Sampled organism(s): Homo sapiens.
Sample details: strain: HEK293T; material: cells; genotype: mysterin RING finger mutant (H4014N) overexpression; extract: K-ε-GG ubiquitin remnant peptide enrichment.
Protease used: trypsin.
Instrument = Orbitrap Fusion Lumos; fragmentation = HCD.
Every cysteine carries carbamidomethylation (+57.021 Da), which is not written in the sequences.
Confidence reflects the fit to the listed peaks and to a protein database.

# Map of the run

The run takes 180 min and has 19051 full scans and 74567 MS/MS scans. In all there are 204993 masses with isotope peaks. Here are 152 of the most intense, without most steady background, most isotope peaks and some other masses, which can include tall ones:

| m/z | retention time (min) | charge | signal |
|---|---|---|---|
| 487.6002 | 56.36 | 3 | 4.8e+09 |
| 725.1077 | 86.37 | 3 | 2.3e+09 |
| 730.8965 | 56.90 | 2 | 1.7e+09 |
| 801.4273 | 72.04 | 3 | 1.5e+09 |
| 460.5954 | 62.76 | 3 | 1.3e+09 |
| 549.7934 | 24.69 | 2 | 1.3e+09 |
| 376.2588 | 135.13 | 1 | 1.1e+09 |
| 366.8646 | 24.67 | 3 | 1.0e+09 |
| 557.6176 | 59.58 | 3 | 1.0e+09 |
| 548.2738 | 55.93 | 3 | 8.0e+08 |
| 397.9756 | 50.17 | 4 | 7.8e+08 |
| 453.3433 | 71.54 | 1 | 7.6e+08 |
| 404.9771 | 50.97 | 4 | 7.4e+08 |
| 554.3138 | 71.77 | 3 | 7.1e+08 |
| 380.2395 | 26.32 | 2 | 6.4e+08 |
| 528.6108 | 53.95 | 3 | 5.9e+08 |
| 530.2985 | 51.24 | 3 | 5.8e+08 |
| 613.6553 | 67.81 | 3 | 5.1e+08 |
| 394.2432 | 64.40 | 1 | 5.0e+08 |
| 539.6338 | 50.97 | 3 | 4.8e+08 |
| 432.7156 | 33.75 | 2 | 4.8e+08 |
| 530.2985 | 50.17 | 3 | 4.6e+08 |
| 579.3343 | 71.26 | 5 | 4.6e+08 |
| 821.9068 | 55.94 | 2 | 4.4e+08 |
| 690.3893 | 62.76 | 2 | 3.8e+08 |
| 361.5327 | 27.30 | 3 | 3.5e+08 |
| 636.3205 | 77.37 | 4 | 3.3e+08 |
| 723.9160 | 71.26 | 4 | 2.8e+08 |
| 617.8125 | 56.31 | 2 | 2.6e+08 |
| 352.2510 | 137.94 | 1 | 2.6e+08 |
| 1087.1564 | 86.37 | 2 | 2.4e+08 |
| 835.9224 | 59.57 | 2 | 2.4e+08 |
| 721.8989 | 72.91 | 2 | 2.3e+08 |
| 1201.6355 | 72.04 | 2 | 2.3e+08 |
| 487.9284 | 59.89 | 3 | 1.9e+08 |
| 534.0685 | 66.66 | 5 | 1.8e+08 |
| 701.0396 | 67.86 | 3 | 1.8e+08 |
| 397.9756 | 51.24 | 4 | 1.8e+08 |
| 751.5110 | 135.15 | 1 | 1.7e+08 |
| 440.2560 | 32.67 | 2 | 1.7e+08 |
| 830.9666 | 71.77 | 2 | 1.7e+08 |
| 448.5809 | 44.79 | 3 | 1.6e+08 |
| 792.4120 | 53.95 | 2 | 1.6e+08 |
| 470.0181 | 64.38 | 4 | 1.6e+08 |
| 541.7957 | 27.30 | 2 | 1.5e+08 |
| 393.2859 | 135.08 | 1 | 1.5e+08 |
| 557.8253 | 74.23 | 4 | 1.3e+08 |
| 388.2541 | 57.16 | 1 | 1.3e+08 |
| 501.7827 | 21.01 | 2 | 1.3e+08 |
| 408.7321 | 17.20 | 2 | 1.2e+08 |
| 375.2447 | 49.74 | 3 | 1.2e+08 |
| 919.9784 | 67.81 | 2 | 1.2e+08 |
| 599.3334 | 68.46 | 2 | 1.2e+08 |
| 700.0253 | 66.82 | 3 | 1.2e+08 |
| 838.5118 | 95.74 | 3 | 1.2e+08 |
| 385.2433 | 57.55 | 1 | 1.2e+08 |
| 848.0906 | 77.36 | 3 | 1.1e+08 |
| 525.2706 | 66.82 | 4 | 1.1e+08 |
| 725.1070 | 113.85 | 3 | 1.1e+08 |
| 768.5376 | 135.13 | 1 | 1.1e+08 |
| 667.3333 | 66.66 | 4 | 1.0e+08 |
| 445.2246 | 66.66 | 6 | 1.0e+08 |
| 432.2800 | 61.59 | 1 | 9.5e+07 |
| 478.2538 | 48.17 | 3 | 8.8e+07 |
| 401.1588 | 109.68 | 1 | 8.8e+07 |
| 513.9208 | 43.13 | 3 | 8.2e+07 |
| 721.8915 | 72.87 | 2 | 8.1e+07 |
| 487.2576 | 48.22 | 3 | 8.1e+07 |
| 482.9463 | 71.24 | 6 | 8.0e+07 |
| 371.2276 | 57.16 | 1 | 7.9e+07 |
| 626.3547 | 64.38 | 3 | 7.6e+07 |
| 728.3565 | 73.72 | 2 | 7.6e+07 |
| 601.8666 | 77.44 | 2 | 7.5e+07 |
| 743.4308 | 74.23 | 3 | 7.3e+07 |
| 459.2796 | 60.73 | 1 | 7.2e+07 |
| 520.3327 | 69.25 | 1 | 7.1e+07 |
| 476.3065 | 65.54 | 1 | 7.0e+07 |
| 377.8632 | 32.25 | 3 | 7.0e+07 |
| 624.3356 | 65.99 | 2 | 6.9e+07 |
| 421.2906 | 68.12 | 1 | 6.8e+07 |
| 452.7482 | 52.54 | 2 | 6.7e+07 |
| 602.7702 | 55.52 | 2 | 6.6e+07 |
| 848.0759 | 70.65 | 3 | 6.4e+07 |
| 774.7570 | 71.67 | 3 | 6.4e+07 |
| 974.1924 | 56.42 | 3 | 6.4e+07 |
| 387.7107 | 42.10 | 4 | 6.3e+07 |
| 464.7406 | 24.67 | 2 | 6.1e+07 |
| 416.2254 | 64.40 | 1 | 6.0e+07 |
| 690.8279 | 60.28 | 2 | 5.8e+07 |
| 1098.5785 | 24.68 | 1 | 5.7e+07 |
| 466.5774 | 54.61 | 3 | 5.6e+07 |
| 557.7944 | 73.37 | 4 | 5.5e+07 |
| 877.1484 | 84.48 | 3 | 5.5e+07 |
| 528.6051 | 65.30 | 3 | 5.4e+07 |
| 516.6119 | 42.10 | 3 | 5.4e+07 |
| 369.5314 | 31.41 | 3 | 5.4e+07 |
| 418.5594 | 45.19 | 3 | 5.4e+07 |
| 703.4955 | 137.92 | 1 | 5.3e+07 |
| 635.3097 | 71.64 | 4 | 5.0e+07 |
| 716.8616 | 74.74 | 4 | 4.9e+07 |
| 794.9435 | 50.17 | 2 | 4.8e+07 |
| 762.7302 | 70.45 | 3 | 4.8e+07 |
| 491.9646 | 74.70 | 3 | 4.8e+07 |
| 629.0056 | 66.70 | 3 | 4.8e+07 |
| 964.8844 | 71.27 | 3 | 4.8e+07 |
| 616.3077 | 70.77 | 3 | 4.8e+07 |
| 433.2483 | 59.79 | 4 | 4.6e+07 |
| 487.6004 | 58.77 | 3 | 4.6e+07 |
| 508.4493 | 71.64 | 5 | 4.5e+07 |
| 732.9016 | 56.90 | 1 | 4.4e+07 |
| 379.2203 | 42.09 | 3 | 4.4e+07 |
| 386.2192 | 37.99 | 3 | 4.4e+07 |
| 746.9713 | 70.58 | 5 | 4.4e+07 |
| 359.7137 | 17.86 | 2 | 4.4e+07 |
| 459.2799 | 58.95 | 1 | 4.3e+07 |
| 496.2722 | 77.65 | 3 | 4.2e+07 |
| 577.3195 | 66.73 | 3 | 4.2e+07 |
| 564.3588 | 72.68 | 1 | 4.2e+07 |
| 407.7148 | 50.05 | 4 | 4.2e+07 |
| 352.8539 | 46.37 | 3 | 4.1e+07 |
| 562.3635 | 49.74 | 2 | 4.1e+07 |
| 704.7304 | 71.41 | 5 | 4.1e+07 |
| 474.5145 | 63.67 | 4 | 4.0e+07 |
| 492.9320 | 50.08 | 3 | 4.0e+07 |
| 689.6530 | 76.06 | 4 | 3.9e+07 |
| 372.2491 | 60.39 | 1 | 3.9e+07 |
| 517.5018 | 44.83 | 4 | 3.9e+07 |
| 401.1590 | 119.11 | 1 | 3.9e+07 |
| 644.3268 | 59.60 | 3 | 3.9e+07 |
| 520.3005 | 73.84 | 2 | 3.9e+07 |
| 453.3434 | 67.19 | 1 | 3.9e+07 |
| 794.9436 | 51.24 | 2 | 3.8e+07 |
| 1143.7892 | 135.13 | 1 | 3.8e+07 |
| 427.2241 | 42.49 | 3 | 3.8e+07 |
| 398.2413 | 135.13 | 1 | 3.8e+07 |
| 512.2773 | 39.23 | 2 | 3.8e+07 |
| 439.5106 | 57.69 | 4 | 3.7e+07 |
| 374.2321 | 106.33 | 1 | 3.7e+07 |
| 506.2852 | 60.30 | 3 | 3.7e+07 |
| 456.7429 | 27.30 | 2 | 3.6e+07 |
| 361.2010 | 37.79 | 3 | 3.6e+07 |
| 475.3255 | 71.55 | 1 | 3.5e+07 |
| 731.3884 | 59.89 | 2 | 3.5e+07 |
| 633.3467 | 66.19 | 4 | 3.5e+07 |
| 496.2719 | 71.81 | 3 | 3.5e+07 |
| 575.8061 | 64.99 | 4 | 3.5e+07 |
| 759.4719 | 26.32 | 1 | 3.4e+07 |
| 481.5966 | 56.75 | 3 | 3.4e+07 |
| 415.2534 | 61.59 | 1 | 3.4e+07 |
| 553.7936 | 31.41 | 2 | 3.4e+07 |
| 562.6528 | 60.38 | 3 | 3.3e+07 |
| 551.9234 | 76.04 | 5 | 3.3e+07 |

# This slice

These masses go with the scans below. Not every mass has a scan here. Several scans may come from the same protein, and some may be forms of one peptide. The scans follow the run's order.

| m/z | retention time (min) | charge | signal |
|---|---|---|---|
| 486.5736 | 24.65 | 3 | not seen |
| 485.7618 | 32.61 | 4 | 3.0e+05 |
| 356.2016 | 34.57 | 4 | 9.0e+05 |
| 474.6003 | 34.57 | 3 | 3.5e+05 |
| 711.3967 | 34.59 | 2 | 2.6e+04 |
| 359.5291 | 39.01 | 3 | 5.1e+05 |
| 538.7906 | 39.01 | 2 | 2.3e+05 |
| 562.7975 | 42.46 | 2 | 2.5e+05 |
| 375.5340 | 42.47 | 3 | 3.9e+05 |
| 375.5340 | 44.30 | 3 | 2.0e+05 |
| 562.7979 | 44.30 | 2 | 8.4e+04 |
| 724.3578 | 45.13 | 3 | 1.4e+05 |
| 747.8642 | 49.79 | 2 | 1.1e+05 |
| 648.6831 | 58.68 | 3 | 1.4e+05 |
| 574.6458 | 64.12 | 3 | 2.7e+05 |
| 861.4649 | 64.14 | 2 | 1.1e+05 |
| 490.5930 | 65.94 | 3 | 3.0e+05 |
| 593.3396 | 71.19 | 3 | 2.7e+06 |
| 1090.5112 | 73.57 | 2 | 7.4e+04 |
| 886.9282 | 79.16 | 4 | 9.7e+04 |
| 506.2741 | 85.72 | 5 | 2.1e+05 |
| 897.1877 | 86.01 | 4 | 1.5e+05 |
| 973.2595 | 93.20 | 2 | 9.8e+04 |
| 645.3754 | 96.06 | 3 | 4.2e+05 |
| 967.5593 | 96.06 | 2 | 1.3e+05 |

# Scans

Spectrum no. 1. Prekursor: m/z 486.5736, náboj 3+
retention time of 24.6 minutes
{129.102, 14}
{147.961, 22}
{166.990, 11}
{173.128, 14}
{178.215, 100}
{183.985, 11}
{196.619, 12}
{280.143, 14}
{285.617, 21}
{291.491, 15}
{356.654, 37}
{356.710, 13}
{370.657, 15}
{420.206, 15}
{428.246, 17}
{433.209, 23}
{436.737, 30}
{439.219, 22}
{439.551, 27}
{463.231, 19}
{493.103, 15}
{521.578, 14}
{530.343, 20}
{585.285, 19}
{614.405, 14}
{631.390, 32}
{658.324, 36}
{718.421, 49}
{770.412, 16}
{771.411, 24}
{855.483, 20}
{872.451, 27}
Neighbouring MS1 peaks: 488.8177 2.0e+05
Interpretation: AAHYCHSTLK[GG]R
Conf.: almost certain
From: KIF-binding protein (KIFBP, Q96EK5)
Fragment annotation:
  280.14 b3
  370.66 b6++
  428.25 y6++
  439.22 y9+++
  439.55 y9+++ iso1
  530.34 y3
  631.39 y4
  658.32 y9++
  718.42 y5
  855.48 y6

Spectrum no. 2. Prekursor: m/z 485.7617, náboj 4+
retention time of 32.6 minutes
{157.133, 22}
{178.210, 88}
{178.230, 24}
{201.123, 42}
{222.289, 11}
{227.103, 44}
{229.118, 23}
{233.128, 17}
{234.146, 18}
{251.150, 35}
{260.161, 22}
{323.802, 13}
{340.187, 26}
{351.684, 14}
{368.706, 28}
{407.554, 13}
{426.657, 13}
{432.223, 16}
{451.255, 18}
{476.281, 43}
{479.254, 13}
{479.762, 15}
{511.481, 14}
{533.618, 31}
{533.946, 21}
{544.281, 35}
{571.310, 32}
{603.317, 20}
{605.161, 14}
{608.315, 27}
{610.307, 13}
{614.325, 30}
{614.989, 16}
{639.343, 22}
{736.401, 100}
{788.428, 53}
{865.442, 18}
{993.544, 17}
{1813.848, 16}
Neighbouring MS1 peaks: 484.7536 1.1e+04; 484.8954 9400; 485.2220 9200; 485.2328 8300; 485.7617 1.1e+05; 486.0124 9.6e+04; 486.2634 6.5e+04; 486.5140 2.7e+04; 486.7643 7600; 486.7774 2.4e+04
Interpretation: VELHKNPEKEPYK[GG]SK
Conf.: almost certain
From: KIF-binding protein (KIFBP, Q96EK5)
Fragment annotation:
  201.12 a2
  227.10 PE internal
  229.12 b2
  234.15 y2
  251.15 LH internal
  368.71 y5++
  476.28 y3
  479.25 b4
  533.62 y12+++
  571.31 y13+++
  614.33 y14+++
  639.34 y4
  736.40 y5
  865.44 y6
  993.54 y7

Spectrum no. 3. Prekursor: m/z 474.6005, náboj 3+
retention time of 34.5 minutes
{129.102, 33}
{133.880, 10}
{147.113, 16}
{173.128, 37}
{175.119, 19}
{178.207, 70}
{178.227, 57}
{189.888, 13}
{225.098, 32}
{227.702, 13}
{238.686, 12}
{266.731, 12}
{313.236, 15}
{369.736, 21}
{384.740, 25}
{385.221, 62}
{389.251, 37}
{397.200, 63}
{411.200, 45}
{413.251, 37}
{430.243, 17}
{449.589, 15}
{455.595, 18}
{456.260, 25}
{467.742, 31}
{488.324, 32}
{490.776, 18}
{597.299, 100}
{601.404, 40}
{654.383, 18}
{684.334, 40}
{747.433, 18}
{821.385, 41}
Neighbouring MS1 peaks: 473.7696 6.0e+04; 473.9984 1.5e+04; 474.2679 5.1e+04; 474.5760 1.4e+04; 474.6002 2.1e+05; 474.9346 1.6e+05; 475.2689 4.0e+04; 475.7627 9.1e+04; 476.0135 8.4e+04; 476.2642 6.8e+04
Interpretation: LRDPDSHIVK[GG]K
Conf.: highly likely
Other contenders: LRDPDSHIVKK[GG] (less likely)
Too few site-determining ions to place the modification firmly.
From: KIF-binding protein (KIFBP, Q96EK5)
Fragment annotation for the leading candidate:
  129.10 y1-H2O
  147.11 y1
  225.10 SH internal
  369.74 y5++
  385.22 b3
  389.25 y2
  411.20 b7++
  413.25 y6++
  467.74 b8++
  488.32 y3
  597.30 b5
  601.40 y4
  684.33 b6
  821.39 b7

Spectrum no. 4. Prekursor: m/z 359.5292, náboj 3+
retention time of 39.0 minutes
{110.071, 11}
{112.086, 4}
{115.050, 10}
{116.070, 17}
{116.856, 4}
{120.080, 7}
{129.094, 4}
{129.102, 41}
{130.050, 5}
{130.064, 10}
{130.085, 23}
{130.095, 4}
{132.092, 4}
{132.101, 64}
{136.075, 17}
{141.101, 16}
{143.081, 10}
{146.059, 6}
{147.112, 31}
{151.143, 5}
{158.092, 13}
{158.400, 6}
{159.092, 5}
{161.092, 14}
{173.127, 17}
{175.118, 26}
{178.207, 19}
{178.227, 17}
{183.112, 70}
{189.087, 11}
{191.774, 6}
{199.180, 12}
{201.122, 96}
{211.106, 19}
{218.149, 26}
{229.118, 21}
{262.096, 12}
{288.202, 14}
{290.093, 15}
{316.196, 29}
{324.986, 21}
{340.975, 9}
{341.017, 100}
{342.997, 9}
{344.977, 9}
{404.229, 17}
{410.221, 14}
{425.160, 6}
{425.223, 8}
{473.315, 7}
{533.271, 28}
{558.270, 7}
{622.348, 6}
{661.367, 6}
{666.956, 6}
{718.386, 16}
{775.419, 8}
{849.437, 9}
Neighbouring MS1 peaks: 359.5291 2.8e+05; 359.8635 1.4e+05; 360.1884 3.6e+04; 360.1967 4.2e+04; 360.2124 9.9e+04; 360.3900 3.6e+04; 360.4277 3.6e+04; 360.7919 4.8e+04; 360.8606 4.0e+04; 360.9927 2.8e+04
Interpretation: ISTK[GG]EWAK
Conf.: almost certain
From: SUMO-activating enzyme subunit 2 (UBA2, Q9UBT2)
Fragment annotation:
  129.10 y1-H2O
  130.09 y1-NH3
  147.11 y1
  159.09 immonium W
  173.13 a2
  183.11 b2-H2O
  201.12 b2
  218.15 y2
  404.23 y3
  533.27 y4

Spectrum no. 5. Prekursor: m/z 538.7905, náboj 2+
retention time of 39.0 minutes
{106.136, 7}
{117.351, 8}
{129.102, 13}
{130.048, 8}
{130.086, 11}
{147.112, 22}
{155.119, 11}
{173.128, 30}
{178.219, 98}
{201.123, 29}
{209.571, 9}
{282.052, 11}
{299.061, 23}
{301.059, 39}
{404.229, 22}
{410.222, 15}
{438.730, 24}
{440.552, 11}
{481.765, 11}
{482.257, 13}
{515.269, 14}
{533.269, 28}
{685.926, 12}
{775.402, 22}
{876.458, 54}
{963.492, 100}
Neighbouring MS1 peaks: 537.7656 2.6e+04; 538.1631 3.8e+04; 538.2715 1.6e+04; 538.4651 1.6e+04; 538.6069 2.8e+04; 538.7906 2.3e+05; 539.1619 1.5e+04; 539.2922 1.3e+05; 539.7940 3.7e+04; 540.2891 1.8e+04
The same neutral mass as scan 4, at another charge and at about the same time. Shared peaks include scan 4's b2, y1, y3 and y4.
Interpretation: ISTK[GG]EWAK
Conf.: almost certain
From: SUMO-activating enzyme subunit 2 (UBA2, Q9UBT2)
Fragment annotation:
  129.10 y1-H2O
  130.09 y1-NH3
  147.11 y1
  173.13 a2
  201.12 b2
  404.23 y3
  438.73 y6++
  482.26 y7++
  515.27 y4-H2O
  533.27 y4
  775.40 y5
  876.46 y6
  963.49 y7

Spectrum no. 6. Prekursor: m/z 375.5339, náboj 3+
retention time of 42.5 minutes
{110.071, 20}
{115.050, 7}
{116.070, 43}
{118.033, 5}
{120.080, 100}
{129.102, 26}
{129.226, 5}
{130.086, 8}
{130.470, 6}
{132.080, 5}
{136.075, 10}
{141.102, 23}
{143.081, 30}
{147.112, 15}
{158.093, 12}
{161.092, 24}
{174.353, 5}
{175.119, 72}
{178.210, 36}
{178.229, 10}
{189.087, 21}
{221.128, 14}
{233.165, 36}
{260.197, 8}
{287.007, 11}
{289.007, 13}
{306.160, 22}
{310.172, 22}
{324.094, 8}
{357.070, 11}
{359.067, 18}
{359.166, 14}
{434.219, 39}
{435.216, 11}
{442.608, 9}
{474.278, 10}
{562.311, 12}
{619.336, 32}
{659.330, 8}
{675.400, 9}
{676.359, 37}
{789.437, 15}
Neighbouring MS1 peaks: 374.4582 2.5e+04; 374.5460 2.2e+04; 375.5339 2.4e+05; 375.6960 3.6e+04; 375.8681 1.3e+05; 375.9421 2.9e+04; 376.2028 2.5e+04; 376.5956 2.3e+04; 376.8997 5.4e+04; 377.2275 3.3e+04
Interpretation: STFIK[GG]QMR
Conf.: highly likely
Other contenders: STFLK[GG]QMR (less likely)
Leucine and isoleucine cannot be told apart here.
From: Guanine nucleotide-binding protein subunit alpha-11 (GNA11, P29992) (or a close relative)
Fragment annotation for the leading candidate:
  120.08 immonium F
  158.09 y1-NH3
  161.09 a2
  175.12 y1
  189.09 b2
  306.16 y2
  434.22 y3
  659.33 y4-NH3
  676.36 y4
  789.44 y5

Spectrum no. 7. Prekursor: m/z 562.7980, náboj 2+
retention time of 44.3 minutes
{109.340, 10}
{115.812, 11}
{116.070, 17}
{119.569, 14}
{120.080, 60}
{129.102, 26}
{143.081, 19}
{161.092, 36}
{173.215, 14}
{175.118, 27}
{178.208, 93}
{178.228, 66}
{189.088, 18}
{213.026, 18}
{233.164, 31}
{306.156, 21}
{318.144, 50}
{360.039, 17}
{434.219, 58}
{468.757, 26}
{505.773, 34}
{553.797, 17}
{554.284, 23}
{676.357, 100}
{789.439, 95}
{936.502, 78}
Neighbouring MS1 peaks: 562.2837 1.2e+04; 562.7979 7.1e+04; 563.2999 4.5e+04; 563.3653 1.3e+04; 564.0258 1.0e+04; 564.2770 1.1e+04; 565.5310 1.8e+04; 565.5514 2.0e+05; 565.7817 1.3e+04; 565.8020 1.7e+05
The same neutral mass as scan 6, in a different charge state, but 2 min later. Recurring here: that scan's b2, y1, y2, y3, y4 and y5.
Interpretation: STFIK[GG]QMR
Conf.: highly likely
Other contenders: STFLK[GG]QMR (less likely)
Leucine and isoleucine cannot be told apart here.
From: Guanine nucleotide-binding protein subunit alpha-11 (GNA11, P29992) (or a close relative)
Fragment annotation for the leading candidate:
  120.08 immonium F
  161.09 a2
  175.12 y1
  189.09 b2
  306.16 y2
  318.14 b3-H2O
  434.22 y3
  468.76 y6++
  553.80 parent-H2O++
  554.28 parent-NH3++
  676.36 y4
  789.44 y5
  936.50 y6

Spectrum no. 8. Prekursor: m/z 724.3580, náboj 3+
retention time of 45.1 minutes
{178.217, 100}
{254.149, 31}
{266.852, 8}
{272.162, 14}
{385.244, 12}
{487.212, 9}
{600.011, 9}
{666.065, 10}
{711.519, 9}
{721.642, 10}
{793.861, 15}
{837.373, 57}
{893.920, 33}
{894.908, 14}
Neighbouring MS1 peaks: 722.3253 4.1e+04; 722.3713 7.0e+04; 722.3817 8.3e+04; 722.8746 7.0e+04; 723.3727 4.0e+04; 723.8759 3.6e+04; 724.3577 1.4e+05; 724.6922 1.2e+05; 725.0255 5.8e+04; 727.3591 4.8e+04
Interpretation: GTILISSEEGETEANNHK[GG]K
Conf.: about even
Other contenders: GTILISSEEGETEANNHKK[GG] (less likely)
Too few site-determining ions to place the modification firmly.
From: SUMO-activating enzyme subunit 2 (UBA2, Q9UBT2), if the peptide is right
Fragment annotation for the leading candidate:
  254.15 b3-H2O
  272.16 b3
  385.24 b4
  793.86 y13++
  837.37 y14++
  893.92 y15++

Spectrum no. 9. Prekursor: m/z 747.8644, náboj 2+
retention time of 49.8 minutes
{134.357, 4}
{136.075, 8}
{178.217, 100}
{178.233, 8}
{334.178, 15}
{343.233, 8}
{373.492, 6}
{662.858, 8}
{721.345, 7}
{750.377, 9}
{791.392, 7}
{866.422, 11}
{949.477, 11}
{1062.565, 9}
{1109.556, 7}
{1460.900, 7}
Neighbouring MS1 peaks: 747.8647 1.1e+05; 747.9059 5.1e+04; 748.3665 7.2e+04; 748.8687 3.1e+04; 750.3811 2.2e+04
Interpretation: EWAK[GG]STGYDPVK
Conf.: about even
From: SUMO-activating enzyme subunit 2 (UBA2, Q9UBT2), if the peptide is right
Fragment annotation:
  136.08 immonium Y
  343.23 y3
  866.42 y8

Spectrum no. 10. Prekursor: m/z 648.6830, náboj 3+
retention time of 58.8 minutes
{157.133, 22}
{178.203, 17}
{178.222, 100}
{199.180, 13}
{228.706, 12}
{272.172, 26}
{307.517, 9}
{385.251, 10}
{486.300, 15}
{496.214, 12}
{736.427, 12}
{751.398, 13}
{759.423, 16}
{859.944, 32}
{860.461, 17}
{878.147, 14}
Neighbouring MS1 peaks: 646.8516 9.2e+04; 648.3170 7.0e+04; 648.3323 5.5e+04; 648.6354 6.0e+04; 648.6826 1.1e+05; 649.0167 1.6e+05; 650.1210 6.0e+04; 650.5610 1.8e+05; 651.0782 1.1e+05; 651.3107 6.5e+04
Interpretation: AITTQNVNTK[GG]CITIPR
Conf.: highly likely
From: Mothers against decapentaplegic homolog 3 (SMAD3, P84022)
Fragment annotation:
  157.13 a2
  272.17 y2
  385.25 y3
  486.30 y4
  759.42 y6

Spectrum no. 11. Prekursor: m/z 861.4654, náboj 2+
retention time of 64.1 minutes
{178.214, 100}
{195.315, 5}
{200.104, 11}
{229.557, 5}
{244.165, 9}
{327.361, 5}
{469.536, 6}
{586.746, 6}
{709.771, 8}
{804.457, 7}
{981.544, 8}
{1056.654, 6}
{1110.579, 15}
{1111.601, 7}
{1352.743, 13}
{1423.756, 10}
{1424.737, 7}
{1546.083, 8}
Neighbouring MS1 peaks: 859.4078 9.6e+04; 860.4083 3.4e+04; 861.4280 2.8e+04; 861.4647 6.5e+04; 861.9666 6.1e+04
Interpretation: AQVAK[GG]ESVLQFYPK
Conf.: highly likely
From: SUMO-activating enzyme subunit 2 (UBA2, Q9UBT2)
Fragment annotation:
  200.10 b2
  244.17 y2
  981.54 y8
  1110.58 y9
  1352.74 y10
  1423.76 y11

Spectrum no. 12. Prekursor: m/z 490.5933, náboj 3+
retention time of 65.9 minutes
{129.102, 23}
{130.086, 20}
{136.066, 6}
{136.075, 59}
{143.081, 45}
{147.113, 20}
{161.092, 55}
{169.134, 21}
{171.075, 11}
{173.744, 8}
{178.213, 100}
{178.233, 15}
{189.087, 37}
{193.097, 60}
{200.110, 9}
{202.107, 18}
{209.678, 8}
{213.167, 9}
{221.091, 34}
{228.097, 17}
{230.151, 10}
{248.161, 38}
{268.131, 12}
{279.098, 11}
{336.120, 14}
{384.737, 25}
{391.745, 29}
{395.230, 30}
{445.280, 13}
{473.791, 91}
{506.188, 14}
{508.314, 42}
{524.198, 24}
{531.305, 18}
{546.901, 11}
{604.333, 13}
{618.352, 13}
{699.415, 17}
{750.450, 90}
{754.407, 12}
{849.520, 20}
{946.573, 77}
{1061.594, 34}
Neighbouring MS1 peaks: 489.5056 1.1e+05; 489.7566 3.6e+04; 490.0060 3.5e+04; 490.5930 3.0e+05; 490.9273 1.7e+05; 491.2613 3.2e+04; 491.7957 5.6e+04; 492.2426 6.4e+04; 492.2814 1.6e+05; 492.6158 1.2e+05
Interpretation: STGYDPVK[GG]LFTK
Conf.: almost certain
From: SUMO-activating enzyme subunit 2 (UBA2, Q9UBT2)
Fragment annotation:
  129.10 y1-H2O
  130.09 y1-NH3
  136.08 immonium Y
  147.11 y1
  161.09 a2
  171.08 b2-H2O
  189.09 b2
  193.10 GY-CO internal
  221.09 GY internal
  228.10 b3-H2O
  230.15 y2-H2O
  248.16 y2
  279.10 YD internal
  336.12 GYD internal
  395.23 y3
  473.79 y7++
  506.19 b5-H2O
  508.31 y4
  524.20 b5
  531.31 y8++
  699.42 PVK[GG]LF internal
  750.45 y5
  849.52 y6
  946.57 y7
  1061.59 y8

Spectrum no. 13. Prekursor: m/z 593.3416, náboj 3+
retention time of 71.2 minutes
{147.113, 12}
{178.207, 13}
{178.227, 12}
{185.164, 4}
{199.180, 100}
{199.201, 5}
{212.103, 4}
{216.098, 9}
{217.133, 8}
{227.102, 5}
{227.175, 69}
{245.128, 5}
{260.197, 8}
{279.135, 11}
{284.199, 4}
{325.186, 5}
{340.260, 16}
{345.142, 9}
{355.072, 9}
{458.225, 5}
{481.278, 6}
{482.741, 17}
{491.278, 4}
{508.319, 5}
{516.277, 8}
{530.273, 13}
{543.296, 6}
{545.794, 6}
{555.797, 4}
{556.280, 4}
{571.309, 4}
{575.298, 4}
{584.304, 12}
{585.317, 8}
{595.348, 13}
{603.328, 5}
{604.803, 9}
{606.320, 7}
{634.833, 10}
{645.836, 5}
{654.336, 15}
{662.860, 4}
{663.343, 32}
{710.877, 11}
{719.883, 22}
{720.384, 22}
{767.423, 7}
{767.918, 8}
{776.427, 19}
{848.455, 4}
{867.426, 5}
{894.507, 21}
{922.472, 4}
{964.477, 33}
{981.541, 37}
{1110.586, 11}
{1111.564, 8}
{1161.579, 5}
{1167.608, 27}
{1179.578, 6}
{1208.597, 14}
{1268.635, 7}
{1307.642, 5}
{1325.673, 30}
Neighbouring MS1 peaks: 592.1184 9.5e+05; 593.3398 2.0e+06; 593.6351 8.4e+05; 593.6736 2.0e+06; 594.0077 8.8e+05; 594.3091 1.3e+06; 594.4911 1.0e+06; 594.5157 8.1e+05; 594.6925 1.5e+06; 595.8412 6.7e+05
Interpretation: LLLLGTGESGK[GG]STFIK
Conf.: almost certain
From: Guanine nucleotide-binding protein subunit alpha-11 (GNA11, P29992) (or a close relative)
Fragment annotation:
  147.11 y1
  199.18 a2
  216.10 GTG internal
  227.18 b2
  260.20 y2
  284.20 LLG internal
  340.26 b3
  345.14 GTGE internal
  491.28 y8++
  508.32 y4
  555.80 y9++
  575.30 y10-H2O++
  584.30 y10++
  595.35 y5
  634.83 y11++
  654.34 y12-H2O++
  663.34 y12++
  710.88 y13-H2O++
  719.88 y13++
  720.38 y13++ iso1
  767.42 y14-H2O++
  767.92 y14-NH3++
  776.43 y14++
  894.51 y7
  981.54 y8
  1110.59 y9
  1167.61 y10
  1268.64 y11
  1307.64 y12-H2O
  1325.67 y12

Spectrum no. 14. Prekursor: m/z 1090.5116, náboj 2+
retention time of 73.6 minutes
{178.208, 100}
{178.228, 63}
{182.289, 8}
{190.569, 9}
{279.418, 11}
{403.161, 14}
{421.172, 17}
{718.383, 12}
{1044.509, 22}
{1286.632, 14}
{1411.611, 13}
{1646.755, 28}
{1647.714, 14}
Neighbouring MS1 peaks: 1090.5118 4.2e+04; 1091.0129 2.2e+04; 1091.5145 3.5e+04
Interpretation: EYQLSDSAK[GG]YYLTDVDR
Conf.: highly likely
From: Guanine nucleotide-binding protein subunit alpha-11 (GNA11, P29992)
Fragment annotation:
  403.16 b3-H2O
  421.17 b3
  718.38 y6
  1044.51 y8
  1286.63 y9
  1646.76 y13

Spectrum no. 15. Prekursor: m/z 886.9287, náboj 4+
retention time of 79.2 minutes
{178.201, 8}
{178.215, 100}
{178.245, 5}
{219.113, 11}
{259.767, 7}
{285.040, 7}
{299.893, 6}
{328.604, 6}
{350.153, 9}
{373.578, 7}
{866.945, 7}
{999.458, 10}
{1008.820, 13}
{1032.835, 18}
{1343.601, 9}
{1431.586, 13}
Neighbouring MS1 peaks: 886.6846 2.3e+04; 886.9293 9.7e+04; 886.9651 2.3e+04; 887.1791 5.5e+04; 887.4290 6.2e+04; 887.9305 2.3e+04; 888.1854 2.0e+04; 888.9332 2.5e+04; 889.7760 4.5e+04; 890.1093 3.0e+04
Interpretation: FAMVAPDVQIEDGK[GG]GTILISSEEGETEANNHK isolated at M+1
Conf.: about even
From: SUMO-activating enzyme subunit 2 (UBA2, Q9UBT2), if the peptide is right
Fragment annotation:
  219.11 b2
  350.15 b3
  999.46 y9
  1008.82 y27+++
  1431.59 y13

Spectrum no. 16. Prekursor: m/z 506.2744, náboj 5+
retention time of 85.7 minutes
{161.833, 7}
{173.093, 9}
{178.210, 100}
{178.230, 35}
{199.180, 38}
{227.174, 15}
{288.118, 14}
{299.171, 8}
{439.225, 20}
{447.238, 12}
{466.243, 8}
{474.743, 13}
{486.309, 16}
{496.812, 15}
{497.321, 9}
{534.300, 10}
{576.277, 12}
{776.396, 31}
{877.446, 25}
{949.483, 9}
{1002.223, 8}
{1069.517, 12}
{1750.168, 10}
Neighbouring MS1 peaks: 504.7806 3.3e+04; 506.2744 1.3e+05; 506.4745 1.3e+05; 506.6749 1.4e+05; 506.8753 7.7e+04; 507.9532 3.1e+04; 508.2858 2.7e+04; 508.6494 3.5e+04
Interpretation: IITADPK[GG]KELENLATSLEHYK
Conf.: about even
Other contenders: IITADPKK[GG]ELENLATSLEHYK (about even)
Too few site-determining ions to place the modification firmly.
From: KIF-binding protein (KIFBP, Q96EK5)
Fragment annotation for the leading candidate:
  199.18 a2
  227.17 b2
  288.12 TAD internal
  299.17 NLA internal
  439.23 y7++
  447.24 y3
  474.74 y8++
  576.28 y4
  776.40 y6
  877.45 y7

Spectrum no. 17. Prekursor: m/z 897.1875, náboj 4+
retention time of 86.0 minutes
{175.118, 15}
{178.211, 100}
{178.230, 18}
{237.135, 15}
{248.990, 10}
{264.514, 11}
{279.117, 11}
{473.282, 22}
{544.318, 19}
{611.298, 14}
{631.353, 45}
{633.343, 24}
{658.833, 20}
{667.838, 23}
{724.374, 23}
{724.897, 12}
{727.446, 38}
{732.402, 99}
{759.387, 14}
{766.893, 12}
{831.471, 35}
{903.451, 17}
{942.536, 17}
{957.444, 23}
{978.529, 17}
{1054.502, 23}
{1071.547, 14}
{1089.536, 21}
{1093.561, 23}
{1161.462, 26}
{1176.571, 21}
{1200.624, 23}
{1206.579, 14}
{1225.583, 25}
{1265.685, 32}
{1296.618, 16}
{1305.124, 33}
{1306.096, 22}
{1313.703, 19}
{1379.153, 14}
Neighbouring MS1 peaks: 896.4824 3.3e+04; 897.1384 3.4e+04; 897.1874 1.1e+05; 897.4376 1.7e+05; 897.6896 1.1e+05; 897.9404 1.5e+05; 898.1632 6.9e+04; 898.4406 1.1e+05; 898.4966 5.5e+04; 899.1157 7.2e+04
Interpretation: VHLAEK[GG]GDGAELIWDKDDPSAMDFVTSAANLR
Conf.: highly likely
From: SUMO-activating enzyme subunit 2 (UBA2, Q9UBT2)
Fragment annotation:
  175.12 y1
  237.14 b2
  473.28 y4
  544.32 y5
  611.30 b11++
  631.35 y6
  658.83 b12-H2O++
  667.84 b12++
  724.37 b13++
  732.40 y7
  831.47 y8
  978.53 y9
  1093.56 y10
  1206.58 y11-H2O

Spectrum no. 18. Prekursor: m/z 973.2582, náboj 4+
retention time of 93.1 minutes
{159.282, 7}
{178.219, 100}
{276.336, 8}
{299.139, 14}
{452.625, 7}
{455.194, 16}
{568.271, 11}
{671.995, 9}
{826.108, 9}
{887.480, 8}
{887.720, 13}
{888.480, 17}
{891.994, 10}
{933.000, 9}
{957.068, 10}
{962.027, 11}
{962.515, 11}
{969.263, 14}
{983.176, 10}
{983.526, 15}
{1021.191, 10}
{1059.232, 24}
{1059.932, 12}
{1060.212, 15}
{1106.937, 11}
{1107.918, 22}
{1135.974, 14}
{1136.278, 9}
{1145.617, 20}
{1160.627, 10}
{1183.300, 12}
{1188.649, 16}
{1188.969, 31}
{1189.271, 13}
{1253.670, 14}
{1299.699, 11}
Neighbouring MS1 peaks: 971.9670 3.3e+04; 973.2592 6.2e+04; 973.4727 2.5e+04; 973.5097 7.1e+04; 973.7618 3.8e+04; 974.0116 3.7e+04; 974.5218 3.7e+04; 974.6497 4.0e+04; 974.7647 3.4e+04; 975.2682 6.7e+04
Interpretation: YYQLFLDSLRDPNK[GG]VFPEHIGEDVLRPAMLAK isolated at M+1
Conf.: about even
From: KIF-binding protein (KIFBP, Q96EK5), if the peptide is right
Fragment annotation:
  299.14 a2
  455.19 b3
  568.27 b4
  888.48 y16++
  962.03 y17++
  1021.19 y26+++
  1107.92 y28+++
  1145.62 y29+++
  1299.70 y12

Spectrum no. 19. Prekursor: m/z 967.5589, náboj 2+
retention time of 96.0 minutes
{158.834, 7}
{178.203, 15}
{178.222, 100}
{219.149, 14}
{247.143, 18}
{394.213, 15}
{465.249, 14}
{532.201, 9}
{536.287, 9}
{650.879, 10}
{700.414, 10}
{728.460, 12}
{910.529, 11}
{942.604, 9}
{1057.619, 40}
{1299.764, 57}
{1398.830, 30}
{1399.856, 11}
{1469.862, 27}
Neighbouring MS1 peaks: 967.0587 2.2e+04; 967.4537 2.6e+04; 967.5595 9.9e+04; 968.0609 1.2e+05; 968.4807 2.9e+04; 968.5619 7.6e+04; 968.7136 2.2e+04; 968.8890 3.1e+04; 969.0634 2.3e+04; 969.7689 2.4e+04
Interpretation: FVFAAVK[GG]DTILQLNLK
Conf.: almost certain
From: Guanine nucleotide-binding protein subunit alpha-11 (GNA11, P29992) (or a close relative)
Fragment annotation:
  219.15 a2
  247.14 b2
  394.21 b3
  465.25 b4
  536.29 b5
  728.46 y6
  942.60 y8
  1057.62 y9
  1299.76 y10
  1398.83 y11
  1469.86 y12

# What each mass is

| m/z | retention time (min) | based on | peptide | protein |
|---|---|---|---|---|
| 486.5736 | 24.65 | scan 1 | AAHYCHSTLK[GG]R | KIFBP |
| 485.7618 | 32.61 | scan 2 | VELHKNPEKEPYK[GG]SK | KIFBP |
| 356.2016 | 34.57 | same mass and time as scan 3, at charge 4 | LRDPDSHIVK[GG]K (site uncertain) | KIFBP |
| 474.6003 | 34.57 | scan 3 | LRDPDSHIVK[GG]K (site uncertain) | KIFBP |
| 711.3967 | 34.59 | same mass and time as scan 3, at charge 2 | LRDPDSHIVK[GG]K (site uncertain) | KIFBP |
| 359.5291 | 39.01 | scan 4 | ISTK[GG]EWAK | UBA2 |
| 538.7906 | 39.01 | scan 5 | ISTK[GG]EWAK | UBA2 |
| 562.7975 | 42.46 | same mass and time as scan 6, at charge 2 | STFIK[GG]QMR | GNA11 (or a close relative) |
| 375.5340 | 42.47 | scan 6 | STFIK[GG]QMR | GNA11 (or a close relative) |
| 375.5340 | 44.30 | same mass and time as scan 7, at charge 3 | STFIK[GG]QMR | GNA11 (or a close relative) |
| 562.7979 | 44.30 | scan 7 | STFIK[GG]QMR | GNA11 (or a close relative) |
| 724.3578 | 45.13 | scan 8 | GTILISSEEGETEANNHK[GG]K (only a guess) | UBA2, if the peptide is right |
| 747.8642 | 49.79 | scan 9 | EWAK[GG]STGYDPVK (uncertain) | UBA2, if the peptide is right |
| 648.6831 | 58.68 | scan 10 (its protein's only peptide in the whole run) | AITTQNVNTK[GG]CITIPR | SMAD3 (rests on one peptide) |
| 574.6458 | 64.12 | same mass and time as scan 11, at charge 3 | AQVAK[GG]ESVLQFYPK | UBA2 |
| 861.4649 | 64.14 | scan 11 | AQVAK[GG]ESVLQFYPK | UBA2 |
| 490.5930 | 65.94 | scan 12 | STGYDPVK[GG]LFTK | UBA2 |
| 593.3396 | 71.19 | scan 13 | LLLLGTGESGK[GG]STFIK | GNA11 (or a close relative) |
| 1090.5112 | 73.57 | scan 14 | EYQLSDSAK[GG]YYLTDVDR | GNA11 |
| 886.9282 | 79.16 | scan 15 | FAMVAPDVQIEDGK[GG]GTILISSEEGETEANNHK isolated at M+1 (uncertain) | UBA2, if the peptide is right |
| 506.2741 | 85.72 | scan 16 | IITADPK[GG]KELENLATSLEHYK (site uncertain) | KIFBP |
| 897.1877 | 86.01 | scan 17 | VHLAEK[GG]GDGAELIWDKDDPSAMDFVTSAANLR | UBA2 |
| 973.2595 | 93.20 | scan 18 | YYQLFLDSLRDPNK[GG]VFPEHIGEDVLRPAMLAK isolated at M+1 (uncertain) | KIFBP, if the peptide is right |
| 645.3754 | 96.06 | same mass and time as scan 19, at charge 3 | FVFAAVK[GG]DTILQLNLK | GNA11 (or a close relative) |
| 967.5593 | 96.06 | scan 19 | FVFAAVK[GG]DTILQLNLK | GNA11 (or a close relative) |

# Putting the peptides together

- Scans 1, 2, 3 and 16: 4 peptides of KIF-binding protein (KIFBP, Q96EK5). These scans cover residues 22-36, 227-237, 495-505 and 557-577 of its 621 residues. Scan 18 may belong here too.
- Scans 4, 5, 11, 12 and 17: 4 peptides of SUMO-activating enzyme subunit 2 (UBA2, Q9UBT2). These scans cover residues 73-86, 238-257 and 331-362 of its 640 residues. Scans 8, 9 and 15 may belong here too.
- Scans 6, 7, 13, 14 and 19: 4 peptides of Guanine nucleotide-binding protein subunit alpha-11 (GNA11, P29992). These scans cover residues 42-60, 150-166 and 339-354 of its 359 residues. 3 of the peptides could also come from a close relative.